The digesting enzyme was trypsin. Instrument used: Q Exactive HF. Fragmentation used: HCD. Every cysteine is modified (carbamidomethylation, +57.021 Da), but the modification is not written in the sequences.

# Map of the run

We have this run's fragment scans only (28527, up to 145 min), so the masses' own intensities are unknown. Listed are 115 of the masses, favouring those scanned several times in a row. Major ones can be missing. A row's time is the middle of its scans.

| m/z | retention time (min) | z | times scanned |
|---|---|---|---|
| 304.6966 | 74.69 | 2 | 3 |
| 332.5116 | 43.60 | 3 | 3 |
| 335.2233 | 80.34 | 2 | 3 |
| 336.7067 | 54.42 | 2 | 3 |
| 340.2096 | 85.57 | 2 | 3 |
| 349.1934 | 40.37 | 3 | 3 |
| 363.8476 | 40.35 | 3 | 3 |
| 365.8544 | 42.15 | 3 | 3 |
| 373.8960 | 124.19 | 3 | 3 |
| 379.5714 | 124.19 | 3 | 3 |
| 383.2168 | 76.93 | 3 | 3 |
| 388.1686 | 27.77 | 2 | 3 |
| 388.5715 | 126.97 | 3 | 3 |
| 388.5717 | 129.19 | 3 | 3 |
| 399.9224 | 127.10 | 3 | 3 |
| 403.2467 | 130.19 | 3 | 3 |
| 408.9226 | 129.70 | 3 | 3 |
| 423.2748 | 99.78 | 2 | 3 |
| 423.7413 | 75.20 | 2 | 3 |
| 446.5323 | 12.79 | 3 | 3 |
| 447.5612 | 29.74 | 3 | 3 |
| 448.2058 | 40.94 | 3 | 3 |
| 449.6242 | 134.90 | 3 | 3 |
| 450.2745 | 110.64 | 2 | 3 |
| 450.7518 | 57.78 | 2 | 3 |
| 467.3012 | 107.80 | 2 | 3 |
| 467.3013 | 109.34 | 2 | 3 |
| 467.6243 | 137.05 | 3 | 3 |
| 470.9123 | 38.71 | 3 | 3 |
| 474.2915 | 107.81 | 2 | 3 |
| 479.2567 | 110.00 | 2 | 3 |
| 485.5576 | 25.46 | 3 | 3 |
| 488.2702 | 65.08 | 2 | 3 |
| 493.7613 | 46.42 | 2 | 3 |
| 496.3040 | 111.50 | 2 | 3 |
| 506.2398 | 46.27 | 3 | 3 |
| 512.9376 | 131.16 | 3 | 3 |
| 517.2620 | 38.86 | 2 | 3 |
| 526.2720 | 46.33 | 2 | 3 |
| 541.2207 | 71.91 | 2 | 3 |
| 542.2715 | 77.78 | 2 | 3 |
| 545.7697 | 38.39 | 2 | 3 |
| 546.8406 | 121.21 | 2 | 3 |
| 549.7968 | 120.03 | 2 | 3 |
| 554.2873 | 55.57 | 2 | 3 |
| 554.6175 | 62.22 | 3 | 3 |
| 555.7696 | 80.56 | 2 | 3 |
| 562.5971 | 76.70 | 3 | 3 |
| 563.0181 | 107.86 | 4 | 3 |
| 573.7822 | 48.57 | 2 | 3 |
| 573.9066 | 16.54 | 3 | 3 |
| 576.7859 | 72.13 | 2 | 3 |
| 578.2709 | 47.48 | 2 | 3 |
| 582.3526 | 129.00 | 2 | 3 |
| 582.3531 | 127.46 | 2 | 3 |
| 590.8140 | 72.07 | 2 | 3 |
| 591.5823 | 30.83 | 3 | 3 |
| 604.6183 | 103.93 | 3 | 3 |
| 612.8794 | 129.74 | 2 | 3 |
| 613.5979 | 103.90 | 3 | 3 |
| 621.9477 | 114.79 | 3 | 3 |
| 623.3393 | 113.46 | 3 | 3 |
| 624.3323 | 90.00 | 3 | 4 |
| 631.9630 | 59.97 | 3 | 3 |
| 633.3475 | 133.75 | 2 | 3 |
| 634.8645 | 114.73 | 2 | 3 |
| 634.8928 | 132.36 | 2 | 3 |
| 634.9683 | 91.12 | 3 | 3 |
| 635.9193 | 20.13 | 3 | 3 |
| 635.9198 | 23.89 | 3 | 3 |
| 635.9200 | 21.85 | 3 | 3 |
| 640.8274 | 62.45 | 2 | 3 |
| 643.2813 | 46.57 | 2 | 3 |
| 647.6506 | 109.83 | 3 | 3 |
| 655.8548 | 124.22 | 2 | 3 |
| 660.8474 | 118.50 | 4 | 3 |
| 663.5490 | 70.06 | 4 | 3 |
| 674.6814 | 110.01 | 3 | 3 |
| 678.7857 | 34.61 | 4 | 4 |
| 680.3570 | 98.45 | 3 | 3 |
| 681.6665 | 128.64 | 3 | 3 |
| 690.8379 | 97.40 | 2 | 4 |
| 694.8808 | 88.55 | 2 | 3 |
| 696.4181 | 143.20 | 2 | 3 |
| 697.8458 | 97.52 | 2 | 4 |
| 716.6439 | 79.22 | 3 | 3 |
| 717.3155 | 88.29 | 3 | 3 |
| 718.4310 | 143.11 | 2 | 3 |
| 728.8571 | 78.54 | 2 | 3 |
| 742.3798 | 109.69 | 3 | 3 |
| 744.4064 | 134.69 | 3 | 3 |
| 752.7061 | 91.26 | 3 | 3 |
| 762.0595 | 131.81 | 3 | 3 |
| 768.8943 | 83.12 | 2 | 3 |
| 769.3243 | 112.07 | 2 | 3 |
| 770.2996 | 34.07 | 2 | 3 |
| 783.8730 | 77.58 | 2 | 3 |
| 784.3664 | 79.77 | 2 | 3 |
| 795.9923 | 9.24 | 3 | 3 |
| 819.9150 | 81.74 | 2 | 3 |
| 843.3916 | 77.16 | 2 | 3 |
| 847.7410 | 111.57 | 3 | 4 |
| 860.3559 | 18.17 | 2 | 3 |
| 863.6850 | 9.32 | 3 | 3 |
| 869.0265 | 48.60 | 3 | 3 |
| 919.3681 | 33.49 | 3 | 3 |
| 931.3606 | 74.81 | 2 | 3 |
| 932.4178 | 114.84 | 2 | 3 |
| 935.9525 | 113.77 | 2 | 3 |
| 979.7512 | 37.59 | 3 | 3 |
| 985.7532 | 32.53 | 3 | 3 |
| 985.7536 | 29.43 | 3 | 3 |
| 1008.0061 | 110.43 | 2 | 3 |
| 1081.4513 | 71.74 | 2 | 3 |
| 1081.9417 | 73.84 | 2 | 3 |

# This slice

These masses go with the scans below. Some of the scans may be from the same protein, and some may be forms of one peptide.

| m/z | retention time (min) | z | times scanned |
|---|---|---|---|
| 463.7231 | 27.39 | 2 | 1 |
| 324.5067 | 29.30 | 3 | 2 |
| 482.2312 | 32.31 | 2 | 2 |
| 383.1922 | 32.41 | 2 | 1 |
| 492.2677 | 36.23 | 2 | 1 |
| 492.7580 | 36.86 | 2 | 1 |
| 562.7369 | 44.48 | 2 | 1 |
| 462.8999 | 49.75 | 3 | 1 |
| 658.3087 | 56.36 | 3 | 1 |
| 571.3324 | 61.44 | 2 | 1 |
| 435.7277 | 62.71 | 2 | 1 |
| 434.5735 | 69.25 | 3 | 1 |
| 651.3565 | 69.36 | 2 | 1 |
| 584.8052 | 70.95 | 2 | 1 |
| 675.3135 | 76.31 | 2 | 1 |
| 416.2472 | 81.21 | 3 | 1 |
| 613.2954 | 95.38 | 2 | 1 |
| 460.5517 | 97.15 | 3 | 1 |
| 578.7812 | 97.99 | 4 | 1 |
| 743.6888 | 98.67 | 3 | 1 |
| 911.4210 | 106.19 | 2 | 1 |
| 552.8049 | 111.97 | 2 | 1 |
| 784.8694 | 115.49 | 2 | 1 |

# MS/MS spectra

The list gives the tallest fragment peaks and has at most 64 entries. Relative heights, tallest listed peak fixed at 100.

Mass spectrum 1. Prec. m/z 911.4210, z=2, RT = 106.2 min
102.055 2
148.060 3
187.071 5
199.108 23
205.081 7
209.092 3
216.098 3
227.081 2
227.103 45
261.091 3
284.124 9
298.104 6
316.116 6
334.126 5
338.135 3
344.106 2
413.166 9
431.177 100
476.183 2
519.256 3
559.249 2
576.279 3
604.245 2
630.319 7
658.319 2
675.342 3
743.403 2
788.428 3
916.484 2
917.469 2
Best match: VGIQNYLQSQMEPEGE [0.90]
Peak annotations:
102.055: imm(E)
148.060: y1
187.071: y2-H2O
199.108: internal-EP-CO
205.081: y2
209.092: internal-EP-H2O
216.098: internal-QS
227.103: internal-EP
261.091: internal-ME
284.124: internal-PEG
316.116: y3-H2O
334.126: y3
413.166: y4-H2O
431.177: y4
476.183: internal-SQME
519.256: internal-IQNY
658.319: b6-NH3
675.342: b6
788.428: b7
916.484: b8

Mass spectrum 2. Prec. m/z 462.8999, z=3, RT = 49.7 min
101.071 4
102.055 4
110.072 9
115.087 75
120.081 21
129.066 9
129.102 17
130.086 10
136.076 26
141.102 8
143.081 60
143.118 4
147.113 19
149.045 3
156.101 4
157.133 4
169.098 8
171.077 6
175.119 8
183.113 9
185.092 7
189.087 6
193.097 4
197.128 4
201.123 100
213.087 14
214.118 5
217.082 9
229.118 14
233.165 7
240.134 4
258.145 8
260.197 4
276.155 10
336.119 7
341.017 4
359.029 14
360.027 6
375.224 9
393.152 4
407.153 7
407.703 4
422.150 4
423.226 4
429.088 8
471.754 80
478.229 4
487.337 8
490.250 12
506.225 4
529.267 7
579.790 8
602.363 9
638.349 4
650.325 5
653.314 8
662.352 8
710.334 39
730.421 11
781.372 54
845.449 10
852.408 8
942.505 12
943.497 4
Best match: DLTDPDQDALRK [0.99]
Peak annotations:
101.071: imm(Q)
129.102: y1-H2O
130.086: y1-NH3
147.113: y1
201.123: a2
229.118: b2
423.226: y7++
471.754: y8++
487.337: y4
529.267: y9++
579.790: y10++
602.363: y5
730.421: y6
845.449: y7
942.505: y8

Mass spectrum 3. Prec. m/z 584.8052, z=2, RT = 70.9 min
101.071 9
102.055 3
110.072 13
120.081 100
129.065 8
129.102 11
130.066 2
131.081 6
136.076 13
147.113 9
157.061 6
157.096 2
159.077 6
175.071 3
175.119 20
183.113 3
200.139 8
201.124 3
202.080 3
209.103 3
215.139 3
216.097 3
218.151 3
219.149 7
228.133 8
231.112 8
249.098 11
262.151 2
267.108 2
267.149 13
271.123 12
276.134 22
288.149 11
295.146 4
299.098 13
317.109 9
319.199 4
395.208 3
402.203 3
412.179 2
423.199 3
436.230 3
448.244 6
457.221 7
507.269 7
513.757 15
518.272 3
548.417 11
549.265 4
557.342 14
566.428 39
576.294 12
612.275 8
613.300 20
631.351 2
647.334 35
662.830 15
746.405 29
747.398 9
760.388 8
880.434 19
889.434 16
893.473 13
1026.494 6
Best match: GAFFVAQETAK [0.99]
Peak annotations:
101.071: a2
102.055: imm(E)
120.081: imm(F)
129.065: b2
129.102: y1-H2O
147.113: y1
200.139: y2-H2O
201.124: y2-NH3
218.151: y2
276.134: b3
319.199: y3
395.208: a4
423.199: b4
448.244: y4
576.294: y5
647.334: y6
746.405: y7
893.473: y8

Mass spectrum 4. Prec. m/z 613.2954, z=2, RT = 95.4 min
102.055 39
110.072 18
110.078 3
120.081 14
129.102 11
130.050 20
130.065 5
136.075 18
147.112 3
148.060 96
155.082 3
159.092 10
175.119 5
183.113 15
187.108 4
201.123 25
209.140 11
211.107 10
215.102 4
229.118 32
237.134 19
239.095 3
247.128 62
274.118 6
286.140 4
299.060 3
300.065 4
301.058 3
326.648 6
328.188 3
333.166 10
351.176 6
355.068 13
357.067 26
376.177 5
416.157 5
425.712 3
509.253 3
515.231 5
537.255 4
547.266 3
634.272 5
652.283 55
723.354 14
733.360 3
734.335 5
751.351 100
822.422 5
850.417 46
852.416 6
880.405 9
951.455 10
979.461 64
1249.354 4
Best match: HVNWDVVEVE [0.99]
Peak annotations:
102.055: imm(E)
110.072: imm(H)
130.050: y1-H2O
148.060: y1
159.092: imm(W)
187.108: internal-DV-CO
209.140: a2
215.102: internal-DV
229.118: y2-H2O
237.134: b2
247.128: y2
326.648: b5++
328.188: internal-VVE
333.166: b3-H2O
351.176: b3
416.157: internal-NWD
425.712: b7++
537.255: b4
634.272: b5-H2O
652.283: b5
723.354: a6
751.351: b6
822.422: a7
850.417: b7
979.461: b8

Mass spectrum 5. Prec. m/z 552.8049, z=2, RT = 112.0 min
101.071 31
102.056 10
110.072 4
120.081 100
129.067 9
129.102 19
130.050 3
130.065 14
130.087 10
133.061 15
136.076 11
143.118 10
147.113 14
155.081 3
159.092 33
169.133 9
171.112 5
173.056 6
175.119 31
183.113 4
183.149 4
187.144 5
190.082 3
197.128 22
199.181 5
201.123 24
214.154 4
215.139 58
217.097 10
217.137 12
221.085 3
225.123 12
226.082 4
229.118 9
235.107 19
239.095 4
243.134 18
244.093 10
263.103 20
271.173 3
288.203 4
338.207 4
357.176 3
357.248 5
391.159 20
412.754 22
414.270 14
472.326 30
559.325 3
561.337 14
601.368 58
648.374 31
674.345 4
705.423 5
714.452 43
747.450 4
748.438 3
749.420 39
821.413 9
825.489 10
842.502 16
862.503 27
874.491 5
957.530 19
Best match: FDQIEALLR [0.99]
Peak annotations:
101.071: imm(Q)
102.056: imm(E)
120.081: imm(F)
175.119: y1
215.139: internal-IE-CO
225.123: internal-IE-H2O
235.107: a2
243.134: internal-IE
244.093: internal-DQ
263.103: b2
271.173: y2-NH3
288.203: y2
357.176: internal-DQI
391.159: b3
412.754: y7-H2O++
472.326: y4
601.368: y5
714.452: y6
825.489: y7-NH3
957.530: y8

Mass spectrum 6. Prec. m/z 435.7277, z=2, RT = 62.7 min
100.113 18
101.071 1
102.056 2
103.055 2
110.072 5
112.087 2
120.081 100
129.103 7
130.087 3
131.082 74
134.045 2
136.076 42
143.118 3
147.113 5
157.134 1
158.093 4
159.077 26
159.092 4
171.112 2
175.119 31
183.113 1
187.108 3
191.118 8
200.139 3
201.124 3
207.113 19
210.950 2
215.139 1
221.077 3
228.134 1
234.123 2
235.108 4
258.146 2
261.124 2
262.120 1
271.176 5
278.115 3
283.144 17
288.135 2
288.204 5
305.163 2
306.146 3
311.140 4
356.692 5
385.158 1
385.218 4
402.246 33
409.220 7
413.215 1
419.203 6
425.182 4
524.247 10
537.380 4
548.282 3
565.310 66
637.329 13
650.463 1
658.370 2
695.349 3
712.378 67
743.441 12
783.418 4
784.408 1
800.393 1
Best match: SAFYNLR [0.99]
Peak annotations:
112.087: imm(R-NH3)
120.081: imm(F)
131.082: a2
136.076: imm(Y)
158.093: y1-NH3
159.077: b2
175.119: y1
200.139: internal-NL-CO
228.134: internal-NL
271.176: y2-NH3
278.115: internal-YN
283.144: internal-FY-CO
288.135: b3-H2O
288.204: y2
306.146: b3
311.140: internal-FY
356.692: y5++
385.218: y3-NH3
402.246: y3
425.182: internal-FYN
548.282: y4-NH3
565.310: y4
695.349: y5-NH3
712.378: y5
783.418: y6

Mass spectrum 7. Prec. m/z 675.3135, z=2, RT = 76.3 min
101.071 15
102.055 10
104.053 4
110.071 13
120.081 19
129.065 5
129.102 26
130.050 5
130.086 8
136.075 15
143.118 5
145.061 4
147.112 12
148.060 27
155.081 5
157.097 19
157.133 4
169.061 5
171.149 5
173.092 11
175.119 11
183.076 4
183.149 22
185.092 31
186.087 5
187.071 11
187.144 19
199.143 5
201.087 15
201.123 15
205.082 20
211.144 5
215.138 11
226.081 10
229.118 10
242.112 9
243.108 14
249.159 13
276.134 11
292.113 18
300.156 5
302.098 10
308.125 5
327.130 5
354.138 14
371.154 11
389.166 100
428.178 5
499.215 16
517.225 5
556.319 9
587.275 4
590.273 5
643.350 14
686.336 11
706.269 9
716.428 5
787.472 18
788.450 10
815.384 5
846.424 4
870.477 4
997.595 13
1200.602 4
Best match: VEGGETLFQPSGE [0.99]
Peak annotations:
101.071: imm(Q)
102.055: imm(E)
120.081: imm(F)
130.050: y1-H2O
148.060: y1
187.071: y2-H2O
201.123: a2
205.082: y2
229.118: b2
242.112: internal-PSG
292.113: y3
371.154: y4-H2O
389.166: y4
499.215: y5-H2O
517.225: y5
686.336: b7

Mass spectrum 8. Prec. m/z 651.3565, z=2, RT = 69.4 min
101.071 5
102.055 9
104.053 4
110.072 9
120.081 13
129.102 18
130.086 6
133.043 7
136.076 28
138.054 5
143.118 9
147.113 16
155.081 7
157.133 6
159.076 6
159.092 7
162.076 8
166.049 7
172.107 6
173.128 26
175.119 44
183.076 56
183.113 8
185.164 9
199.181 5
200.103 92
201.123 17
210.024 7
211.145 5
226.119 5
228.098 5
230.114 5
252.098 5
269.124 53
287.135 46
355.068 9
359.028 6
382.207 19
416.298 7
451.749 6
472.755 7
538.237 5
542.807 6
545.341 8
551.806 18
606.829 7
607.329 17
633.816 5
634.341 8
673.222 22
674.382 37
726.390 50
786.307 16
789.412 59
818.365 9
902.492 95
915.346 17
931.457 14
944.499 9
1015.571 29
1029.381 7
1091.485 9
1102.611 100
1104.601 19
Best match: AQSIIDEELKR [0.99]
Peak annotations:
101.071: imm(Q)
102.055: imm(E)
172.107: a2
173.128: internal-SI-CO
175.119: y1
183.076: b2-NH3
183.113: internal-SI-H2O
200.103: b2
201.123: internal-SI
269.124: b3-H2O
287.135: b3
382.207: b4-H2O
416.298: y3
451.749: y7++
542.807: y9-H2O++
545.341: y4
551.806: y9++
606.829: y10-H2O++
607.329: y10-NH3++
674.382: y5
789.412: y6
902.492: y7
1015.571: y8
1102.611: y9

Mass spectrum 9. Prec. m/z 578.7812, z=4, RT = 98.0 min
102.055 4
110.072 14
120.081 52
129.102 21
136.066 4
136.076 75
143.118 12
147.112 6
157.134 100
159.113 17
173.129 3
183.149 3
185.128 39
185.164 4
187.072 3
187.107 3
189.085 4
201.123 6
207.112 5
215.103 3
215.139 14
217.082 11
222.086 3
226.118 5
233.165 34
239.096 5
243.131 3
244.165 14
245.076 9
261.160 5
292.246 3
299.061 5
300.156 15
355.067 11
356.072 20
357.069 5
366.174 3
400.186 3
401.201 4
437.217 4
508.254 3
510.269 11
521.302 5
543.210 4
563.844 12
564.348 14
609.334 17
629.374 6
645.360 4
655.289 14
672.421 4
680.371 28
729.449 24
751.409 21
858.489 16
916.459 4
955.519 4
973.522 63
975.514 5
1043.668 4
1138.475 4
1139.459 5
Best match: LFTEGMHVPEGEAYAAVEHPK [0.90]
Peak annotations:
102.055: imm(E)
110.072: imm(H)
120.081: imm(F)
129.102: y1-H2O
136.076: imm(Y)
147.112: y1
233.165: a2
244.165: y2
261.160: b2
366.174: internal-VEH
437.217: internal-AVEH
510.269: y4
609.334: y5
680.371: y6
751.409: y7
Probable co-eluting peptide: ALDEGDIALLK (2+), giving b2 185.128, b3 300.156, y7 729.449, y8 858.489, y9 973.522

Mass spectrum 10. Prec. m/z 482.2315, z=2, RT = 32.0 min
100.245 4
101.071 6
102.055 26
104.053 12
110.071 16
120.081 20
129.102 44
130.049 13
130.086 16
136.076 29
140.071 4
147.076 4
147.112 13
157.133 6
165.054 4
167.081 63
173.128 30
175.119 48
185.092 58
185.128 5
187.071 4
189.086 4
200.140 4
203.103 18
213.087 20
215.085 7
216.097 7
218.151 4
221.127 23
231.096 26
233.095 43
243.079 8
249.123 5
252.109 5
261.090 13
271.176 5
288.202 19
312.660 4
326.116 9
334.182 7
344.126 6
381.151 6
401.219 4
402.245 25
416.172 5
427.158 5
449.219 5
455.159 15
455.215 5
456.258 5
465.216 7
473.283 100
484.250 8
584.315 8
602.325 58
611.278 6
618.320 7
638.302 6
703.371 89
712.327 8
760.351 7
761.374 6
Best match: EMTEANLR [0.99]
Peak annotations:
102.055: a1
104.053: imm(M)
175.119: y1
203.103: internal-TE-CO
213.087: internal-TE-H2O
231.096: internal-TE
233.095: a2
243.079: b2-H2O
261.090: b2
271.176: y2-NH3
288.202: y2
344.126: b3-H2O
402.245: y3
456.258: y4-NH3
473.283: y4
584.315: y5-H2O
602.325: y5
703.371: y6

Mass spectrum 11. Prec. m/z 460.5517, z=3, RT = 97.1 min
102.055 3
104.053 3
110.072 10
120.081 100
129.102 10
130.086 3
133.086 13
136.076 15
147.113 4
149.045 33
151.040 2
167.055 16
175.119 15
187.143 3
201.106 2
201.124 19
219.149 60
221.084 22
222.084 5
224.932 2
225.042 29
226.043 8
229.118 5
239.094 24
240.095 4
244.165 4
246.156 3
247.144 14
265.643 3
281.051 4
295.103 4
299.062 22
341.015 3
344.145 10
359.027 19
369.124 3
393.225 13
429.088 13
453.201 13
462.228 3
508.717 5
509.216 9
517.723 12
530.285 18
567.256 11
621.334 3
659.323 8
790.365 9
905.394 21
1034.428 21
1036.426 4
Best match: none found

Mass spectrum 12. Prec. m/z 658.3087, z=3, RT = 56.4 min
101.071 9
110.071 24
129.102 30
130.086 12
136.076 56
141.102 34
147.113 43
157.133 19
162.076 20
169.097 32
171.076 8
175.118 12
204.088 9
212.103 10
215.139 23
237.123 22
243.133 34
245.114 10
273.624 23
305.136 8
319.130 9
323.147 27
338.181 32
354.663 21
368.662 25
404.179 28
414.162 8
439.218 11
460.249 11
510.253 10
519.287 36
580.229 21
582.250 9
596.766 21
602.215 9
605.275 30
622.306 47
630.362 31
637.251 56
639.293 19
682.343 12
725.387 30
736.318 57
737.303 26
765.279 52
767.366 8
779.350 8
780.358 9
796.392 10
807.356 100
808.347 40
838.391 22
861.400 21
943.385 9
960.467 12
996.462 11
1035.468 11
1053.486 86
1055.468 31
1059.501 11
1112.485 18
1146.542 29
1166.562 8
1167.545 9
Best match: HANPCGVAIGGTAQEAYEK [0.99]
Peak annotations:
101.071: imm(Q)
110.071: imm(H)
129.102: y1-H2O
130.086: y1-NH3
136.076: imm(Y)
147.113: y1
162.076: b3++
212.103: internal-NP
305.136: b3-H2O
319.130: b6++
323.147: b3
368.662: b7++
404.179: b8++
439.218: y3
510.253: y4
580.229: b5
637.251: b6
639.293: y5
736.318: b7
767.366: y6
807.356: b8
838.391: y7
996.462: y9
1035.468: y10-H2O
1053.486: y10
1166.562: y11

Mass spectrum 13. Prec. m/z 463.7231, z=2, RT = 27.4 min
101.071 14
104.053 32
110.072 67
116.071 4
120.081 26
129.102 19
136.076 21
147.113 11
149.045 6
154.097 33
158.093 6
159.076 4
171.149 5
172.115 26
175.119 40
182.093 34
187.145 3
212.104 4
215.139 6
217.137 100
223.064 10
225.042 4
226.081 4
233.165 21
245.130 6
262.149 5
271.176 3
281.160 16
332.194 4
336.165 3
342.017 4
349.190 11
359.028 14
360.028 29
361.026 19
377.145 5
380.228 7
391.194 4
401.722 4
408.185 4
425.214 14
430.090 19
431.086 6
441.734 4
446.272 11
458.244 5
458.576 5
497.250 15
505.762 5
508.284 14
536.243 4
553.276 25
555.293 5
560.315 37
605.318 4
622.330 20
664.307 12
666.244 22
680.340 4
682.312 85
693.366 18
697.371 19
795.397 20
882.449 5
Best match: MIEQYSR [0.99]
Peak annotations:
101.071: imm(Q)
104.053: imm(M)
136.076: imm(Y)
158.093: y1-NH3
175.119: y1
217.137: a2
245.130: b2
262.149: y2
408.185: y3-NH3
425.214: y3
536.243: y4-NH3
553.276: y4
664.307: y5-H2O
682.312: y5
795.397: y6

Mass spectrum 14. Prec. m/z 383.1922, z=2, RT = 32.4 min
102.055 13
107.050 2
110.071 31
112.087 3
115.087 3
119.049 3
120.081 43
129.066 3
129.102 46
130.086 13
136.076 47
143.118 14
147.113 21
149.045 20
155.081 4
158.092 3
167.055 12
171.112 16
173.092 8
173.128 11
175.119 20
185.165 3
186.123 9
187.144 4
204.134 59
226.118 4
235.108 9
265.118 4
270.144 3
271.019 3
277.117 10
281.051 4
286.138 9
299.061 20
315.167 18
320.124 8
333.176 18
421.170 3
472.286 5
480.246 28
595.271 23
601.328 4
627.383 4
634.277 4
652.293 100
Best match: LGDFEGK [0.99]
Peak annotations:
102.055: imm(E)
120.081: imm(F)
129.102: y1-H2O
130.086: y1-NH3
143.118: a2
147.113: y1
171.112: b2
186.123: y2-H2O
204.134: y2
277.117: internal-FE
286.138: b3
315.167: y3-H2O
320.124: internal-GDF
333.176: y3
480.246: y4
595.271: y5
634.277: y6-H2O
652.293: y6

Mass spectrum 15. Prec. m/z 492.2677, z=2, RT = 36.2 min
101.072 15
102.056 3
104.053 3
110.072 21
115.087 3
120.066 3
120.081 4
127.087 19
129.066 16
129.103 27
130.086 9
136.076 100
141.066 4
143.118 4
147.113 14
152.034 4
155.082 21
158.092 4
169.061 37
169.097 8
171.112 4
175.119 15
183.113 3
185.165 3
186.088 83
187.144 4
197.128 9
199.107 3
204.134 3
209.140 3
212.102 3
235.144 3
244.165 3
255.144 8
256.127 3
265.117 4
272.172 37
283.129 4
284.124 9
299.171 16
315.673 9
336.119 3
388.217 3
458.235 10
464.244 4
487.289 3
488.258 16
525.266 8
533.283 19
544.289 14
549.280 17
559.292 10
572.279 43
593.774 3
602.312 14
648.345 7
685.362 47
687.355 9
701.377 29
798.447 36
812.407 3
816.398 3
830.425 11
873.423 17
Best match: GQILNGEPR [0.99]
Peak annotations:
101.072: imm(Q)
102.056: imm(E)
158.092: a2
169.061: b2-NH3
175.119: y1
186.088: b2
255.144: y2-NH3
272.172: y2
284.124: internal-GEP
299.171: b3
458.235: y4
572.279: y5
685.362: y6
798.447: y7

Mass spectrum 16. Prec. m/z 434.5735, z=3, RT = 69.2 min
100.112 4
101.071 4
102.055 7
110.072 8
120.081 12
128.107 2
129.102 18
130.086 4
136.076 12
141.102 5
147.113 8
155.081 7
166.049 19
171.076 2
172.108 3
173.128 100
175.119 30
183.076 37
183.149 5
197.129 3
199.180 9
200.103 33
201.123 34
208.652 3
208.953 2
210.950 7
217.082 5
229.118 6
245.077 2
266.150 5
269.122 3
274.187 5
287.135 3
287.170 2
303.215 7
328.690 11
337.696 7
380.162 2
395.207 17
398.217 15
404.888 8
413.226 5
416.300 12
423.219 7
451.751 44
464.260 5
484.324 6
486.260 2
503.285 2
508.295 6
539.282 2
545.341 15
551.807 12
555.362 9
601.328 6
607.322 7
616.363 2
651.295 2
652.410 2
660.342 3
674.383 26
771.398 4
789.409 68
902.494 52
Same neutral mass as scan 8, in a different charge state and at about the same time. Shared peaks include scan 8's y1, y3, y4, y5, y6, y7, y7++ and y9++.
Best match: AQSIIDEELKR [0.99]
Peak annotations:
101.071: imm(Q)
102.055: imm(E)
172.108: a2
173.128: internal-SI-CO
175.119: y1
183.076: b2-NH3
200.103: b2
201.123: internal-SI
208.652: y3++
217.082: internal-DE-CO
229.118: internal-ID
245.077: internal-DE
269.122: b3-H2O
287.135: b3
303.215: y2
328.690: y5-H2O++
337.696: y5++
395.207: y6++
416.300: y3
451.751: y7++
508.295: y8++
545.341: y4
551.807: y9++
607.322: y10-NH3++
674.383: y5
771.398: y6-H2O
789.409: y6
902.494: y7

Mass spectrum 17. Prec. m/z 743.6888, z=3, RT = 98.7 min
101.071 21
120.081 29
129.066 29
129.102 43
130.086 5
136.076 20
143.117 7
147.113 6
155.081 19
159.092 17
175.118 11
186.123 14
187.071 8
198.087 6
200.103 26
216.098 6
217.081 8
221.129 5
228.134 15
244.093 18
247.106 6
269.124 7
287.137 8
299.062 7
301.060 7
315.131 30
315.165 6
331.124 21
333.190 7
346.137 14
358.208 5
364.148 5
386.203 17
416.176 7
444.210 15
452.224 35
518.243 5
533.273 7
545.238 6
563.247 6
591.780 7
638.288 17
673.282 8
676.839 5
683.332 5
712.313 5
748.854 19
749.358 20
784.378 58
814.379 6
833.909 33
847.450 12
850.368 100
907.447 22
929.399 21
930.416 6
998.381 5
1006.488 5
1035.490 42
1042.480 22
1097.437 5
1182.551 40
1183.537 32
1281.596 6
Best match: AGADTFVAGSAVFGKPDADGGYR [0.99]
Peak annotations:
101.071: a2
120.081: imm(F)
129.066: b2
136.076: imm(Y)
175.118: y1
186.123: internal-GK
187.071: internal-AD
198.087: internal-AGS-H2O
200.103: b3
216.098: internal-AGS
217.081: internal-DT
228.134: internal-VAG
244.093: internal-GAD
287.137: a4
315.131: b4
315.165: internal-VAGS
333.190: internal-FGK
346.137: internal-DTF-H2O
364.148: internal-DTF
416.176: b5
452.224: y4
518.243: y10++
545.238: b6-H2O
563.247: b6
591.780: y11++
638.288: y6
676.839: y13++
748.854: y15++
749.358: y15++ isotope
784.378: y16++
833.909: y17++
850.368: y8
907.447: y18++
930.416: b11-H2O
1006.488: y20-H2O++
1035.490: y10
1042.480: y21-NH3++
1182.551: y11

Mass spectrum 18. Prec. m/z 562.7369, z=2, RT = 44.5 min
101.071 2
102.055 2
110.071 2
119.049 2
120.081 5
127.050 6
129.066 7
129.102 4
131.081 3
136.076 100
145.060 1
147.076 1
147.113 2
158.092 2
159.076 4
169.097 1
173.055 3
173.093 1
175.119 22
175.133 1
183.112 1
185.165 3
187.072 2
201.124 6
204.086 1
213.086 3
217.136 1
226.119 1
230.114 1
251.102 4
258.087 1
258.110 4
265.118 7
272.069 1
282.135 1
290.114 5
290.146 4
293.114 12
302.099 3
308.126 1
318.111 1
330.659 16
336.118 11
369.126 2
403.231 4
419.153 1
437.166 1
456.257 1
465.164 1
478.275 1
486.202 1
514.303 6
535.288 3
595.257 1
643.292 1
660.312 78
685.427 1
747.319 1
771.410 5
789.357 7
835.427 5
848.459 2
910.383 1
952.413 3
Best match: GDYEPCLDR [0.99]
Peak annotations:
102.055: imm(E)
136.076: imm(Y)
145.060: a2
158.092: y1-NH3
173.055: b2
175.119: y1
265.118: internal-YE-CO
282.135: y4++
290.146: y2
293.114: internal-YE
308.126: a3
318.111: b3-H2O
330.659: y5++
336.118: b3
403.231: y3
437.166: a4
465.164: b4
486.202: internal-PCLD
643.292: y5-NH3
660.312: y5
789.357: y6
952.413: y7

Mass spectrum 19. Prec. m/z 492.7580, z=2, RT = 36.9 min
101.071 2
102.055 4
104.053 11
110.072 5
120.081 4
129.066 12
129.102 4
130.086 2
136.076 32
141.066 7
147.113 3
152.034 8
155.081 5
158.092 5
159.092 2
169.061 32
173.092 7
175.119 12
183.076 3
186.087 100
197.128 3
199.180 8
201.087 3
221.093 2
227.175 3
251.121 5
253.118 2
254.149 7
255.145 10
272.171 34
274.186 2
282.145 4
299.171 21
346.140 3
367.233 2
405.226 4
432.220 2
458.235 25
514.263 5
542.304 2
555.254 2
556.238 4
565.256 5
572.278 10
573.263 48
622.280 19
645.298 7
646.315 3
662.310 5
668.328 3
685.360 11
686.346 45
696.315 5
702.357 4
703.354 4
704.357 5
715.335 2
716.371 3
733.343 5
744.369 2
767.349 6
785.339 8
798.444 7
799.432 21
Compared with scan 15, the neutral mass is about 0.98 Da heavier. The peaks in common include scan 15's b2, b3, y1, y2 and y4. Shifted by that mass: scan 15's y5 to 573.263, y6 to 686.346, y7 to 799.432.
Best match: GQILN(deam)GEPR [0.99]
Peak annotations:
101.071: imm(Q)
102.055: imm(E)
158.092: a2
169.061: b2-NH3
175.119: y1
186.087: b2
199.180: internal-IL-CO
227.175: internal-IL
255.145: y2-NH3
272.171: y2
282.145: b3-NH3
299.171: b3
458.235: y4
555.254: y5-H2O
556.238: y5-NH3
573.263: y5
686.346: y6
696.315: b7-NH3
799.432: y7

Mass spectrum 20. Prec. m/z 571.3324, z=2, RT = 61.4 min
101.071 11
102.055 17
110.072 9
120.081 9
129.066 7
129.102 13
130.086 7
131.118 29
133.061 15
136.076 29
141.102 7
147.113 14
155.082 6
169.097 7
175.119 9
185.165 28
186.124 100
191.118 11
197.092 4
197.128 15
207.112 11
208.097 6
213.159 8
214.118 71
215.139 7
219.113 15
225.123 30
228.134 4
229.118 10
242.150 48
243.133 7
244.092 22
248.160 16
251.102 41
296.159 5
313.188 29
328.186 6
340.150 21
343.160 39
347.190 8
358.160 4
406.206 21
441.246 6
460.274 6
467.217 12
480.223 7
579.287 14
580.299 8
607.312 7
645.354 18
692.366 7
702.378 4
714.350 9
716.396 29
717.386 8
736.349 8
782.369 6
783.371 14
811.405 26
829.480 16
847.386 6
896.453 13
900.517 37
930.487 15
Best match: LQAIAGQLAEK [0.99]
Peak annotations:
101.071: imm(Q)
102.055: imm(E)
129.102: y1-H2O
130.086: y1-NH3
147.113: y1
225.123: b2-NH3
242.150: b2
296.159: b3-NH3
313.188: b3
347.190: y3
460.274: y4
645.354: y6
716.396: y7
829.480: y8
900.517: y9

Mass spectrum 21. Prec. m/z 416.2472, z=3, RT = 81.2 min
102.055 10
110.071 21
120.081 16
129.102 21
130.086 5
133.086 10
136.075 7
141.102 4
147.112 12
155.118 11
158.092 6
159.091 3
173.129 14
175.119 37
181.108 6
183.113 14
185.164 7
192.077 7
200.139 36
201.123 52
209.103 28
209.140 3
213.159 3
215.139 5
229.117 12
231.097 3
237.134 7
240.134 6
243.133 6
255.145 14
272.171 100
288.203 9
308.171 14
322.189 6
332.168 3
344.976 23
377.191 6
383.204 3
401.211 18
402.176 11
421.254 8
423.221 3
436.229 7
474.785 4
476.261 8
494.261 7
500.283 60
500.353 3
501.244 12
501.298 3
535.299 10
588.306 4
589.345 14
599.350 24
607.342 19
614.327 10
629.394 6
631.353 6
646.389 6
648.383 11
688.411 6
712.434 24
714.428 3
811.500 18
Best match: NLAHVLVVEPR [0.99]
Peak annotations:
102.055: imm(E)
110.071: imm(H)
158.092: y1-NH3
175.119: y1
181.108: internal-AH-CO
185.164: internal-VL-CO
200.139: a2
201.123: internal-VE-CO
209.103: internal-AH
209.140: internal-HV-CO
213.159: internal-VL
229.117: internal-VE
237.134: internal-HV
255.145: y2-NH3
272.171: y2
308.171: internal-AHV
322.189: internal-LAH
383.204: y3-H2O
401.211: y3
421.254: internal-LAHV
436.229: b4
474.785: y8++
500.283: y4
501.298: y9-H2O++
535.299: b5
599.350: y5
631.353: b6-NH3
648.383: b6
712.434: y6
811.500: y7

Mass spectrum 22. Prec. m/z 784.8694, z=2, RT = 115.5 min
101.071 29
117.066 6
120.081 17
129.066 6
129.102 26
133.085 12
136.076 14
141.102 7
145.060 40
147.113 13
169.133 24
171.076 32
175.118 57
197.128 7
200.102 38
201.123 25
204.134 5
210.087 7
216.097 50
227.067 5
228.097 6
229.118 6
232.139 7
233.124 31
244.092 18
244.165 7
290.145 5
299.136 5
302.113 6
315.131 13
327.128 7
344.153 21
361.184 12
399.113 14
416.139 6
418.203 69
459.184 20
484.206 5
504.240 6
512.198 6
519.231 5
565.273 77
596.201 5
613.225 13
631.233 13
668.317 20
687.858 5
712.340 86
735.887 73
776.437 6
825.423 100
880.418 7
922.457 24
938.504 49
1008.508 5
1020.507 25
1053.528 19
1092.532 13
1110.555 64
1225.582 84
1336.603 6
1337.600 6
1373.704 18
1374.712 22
Best match: SGAQDGDILFFGADR [0.99]
Peak annotations:
101.071: imm(Q)
117.066: a2
120.081: imm(F)
129.066: internal-GA
145.060: b2
175.118: y1
200.102: internal-AQ
201.123: internal-DI-CO
216.097: b3
229.118: internal-DI
244.092: internal-QD
290.145: y2
315.131: internal-AQD
327.128: b4-NH3
344.153: b4
361.184: y3
416.139: internal-QDGD
418.203: y4
459.184: b5
565.273: y5
613.225: b7-H2O
631.233: b7
668.317: y12-H2O++
712.340: y6
825.423: y7
938.504: y8
1053.528: y9
1110.555: y10
1225.582: y11
1336.603: y12-NH3
1337.600: y12-NH3 isotope

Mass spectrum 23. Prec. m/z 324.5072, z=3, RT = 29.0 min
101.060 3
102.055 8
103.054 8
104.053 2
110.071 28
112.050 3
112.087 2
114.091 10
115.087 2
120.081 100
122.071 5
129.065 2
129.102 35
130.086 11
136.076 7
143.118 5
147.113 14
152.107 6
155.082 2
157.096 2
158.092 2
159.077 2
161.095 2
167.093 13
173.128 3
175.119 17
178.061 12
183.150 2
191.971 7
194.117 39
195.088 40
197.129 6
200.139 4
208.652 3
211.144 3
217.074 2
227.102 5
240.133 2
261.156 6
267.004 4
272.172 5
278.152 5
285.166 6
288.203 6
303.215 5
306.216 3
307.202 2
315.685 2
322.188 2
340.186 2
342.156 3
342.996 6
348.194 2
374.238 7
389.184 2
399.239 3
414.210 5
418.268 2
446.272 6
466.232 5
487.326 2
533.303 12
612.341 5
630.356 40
Best match: FGHPSGTLR [0.65]
Peak annotations:
110.071: imm(H)
112.087: imm(R-NH3)
120.081: imm(F)
158.092: y1-NH3
175.119: y1
288.203: y2
315.685: y6++
342.156: b3
446.272: y4
533.303: y5
612.341: y6-H2O
630.356: y6

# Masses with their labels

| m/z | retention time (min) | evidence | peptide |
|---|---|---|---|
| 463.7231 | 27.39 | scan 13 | MIEQYSR |
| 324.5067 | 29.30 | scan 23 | FGHPSGTLR (uncertain) |
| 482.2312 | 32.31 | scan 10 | EMTEANLR |
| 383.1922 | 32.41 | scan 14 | LGDFEGK |
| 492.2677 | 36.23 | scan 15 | GQILNGEPR |
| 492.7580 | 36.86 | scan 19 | GQILN(deam)GEPR |
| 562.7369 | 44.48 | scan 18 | GDYEPCLDR |
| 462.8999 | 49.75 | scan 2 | DLTDPDQDALRK |
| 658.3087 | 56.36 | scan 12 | HANPCGVAIGGTAQEAYEK |
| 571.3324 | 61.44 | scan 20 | LQAIAGQLAEK |
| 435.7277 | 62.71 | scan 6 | SAFYNLR |
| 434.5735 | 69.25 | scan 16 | AQSIIDEELKR |
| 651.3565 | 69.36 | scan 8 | AQSIIDEELKR |
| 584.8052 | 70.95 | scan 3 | GAFFVAQETAK |
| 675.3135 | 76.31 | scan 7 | VEGGETLFQPSGE |
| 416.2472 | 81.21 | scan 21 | NLAHVLVVEPR |
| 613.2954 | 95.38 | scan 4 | HVNWDVVEVE |
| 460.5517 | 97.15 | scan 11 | not assigned |
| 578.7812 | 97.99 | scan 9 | LFTEGMHVPEGEAYAAVEHPK |
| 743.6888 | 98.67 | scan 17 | AGADTFVAGSAVFGKPDADGGYR |
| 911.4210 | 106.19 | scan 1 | VGIQNYLQSQMEPEGE |
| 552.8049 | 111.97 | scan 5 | FDQIEALLR |
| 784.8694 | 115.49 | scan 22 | SGAQDGDILFFGADR |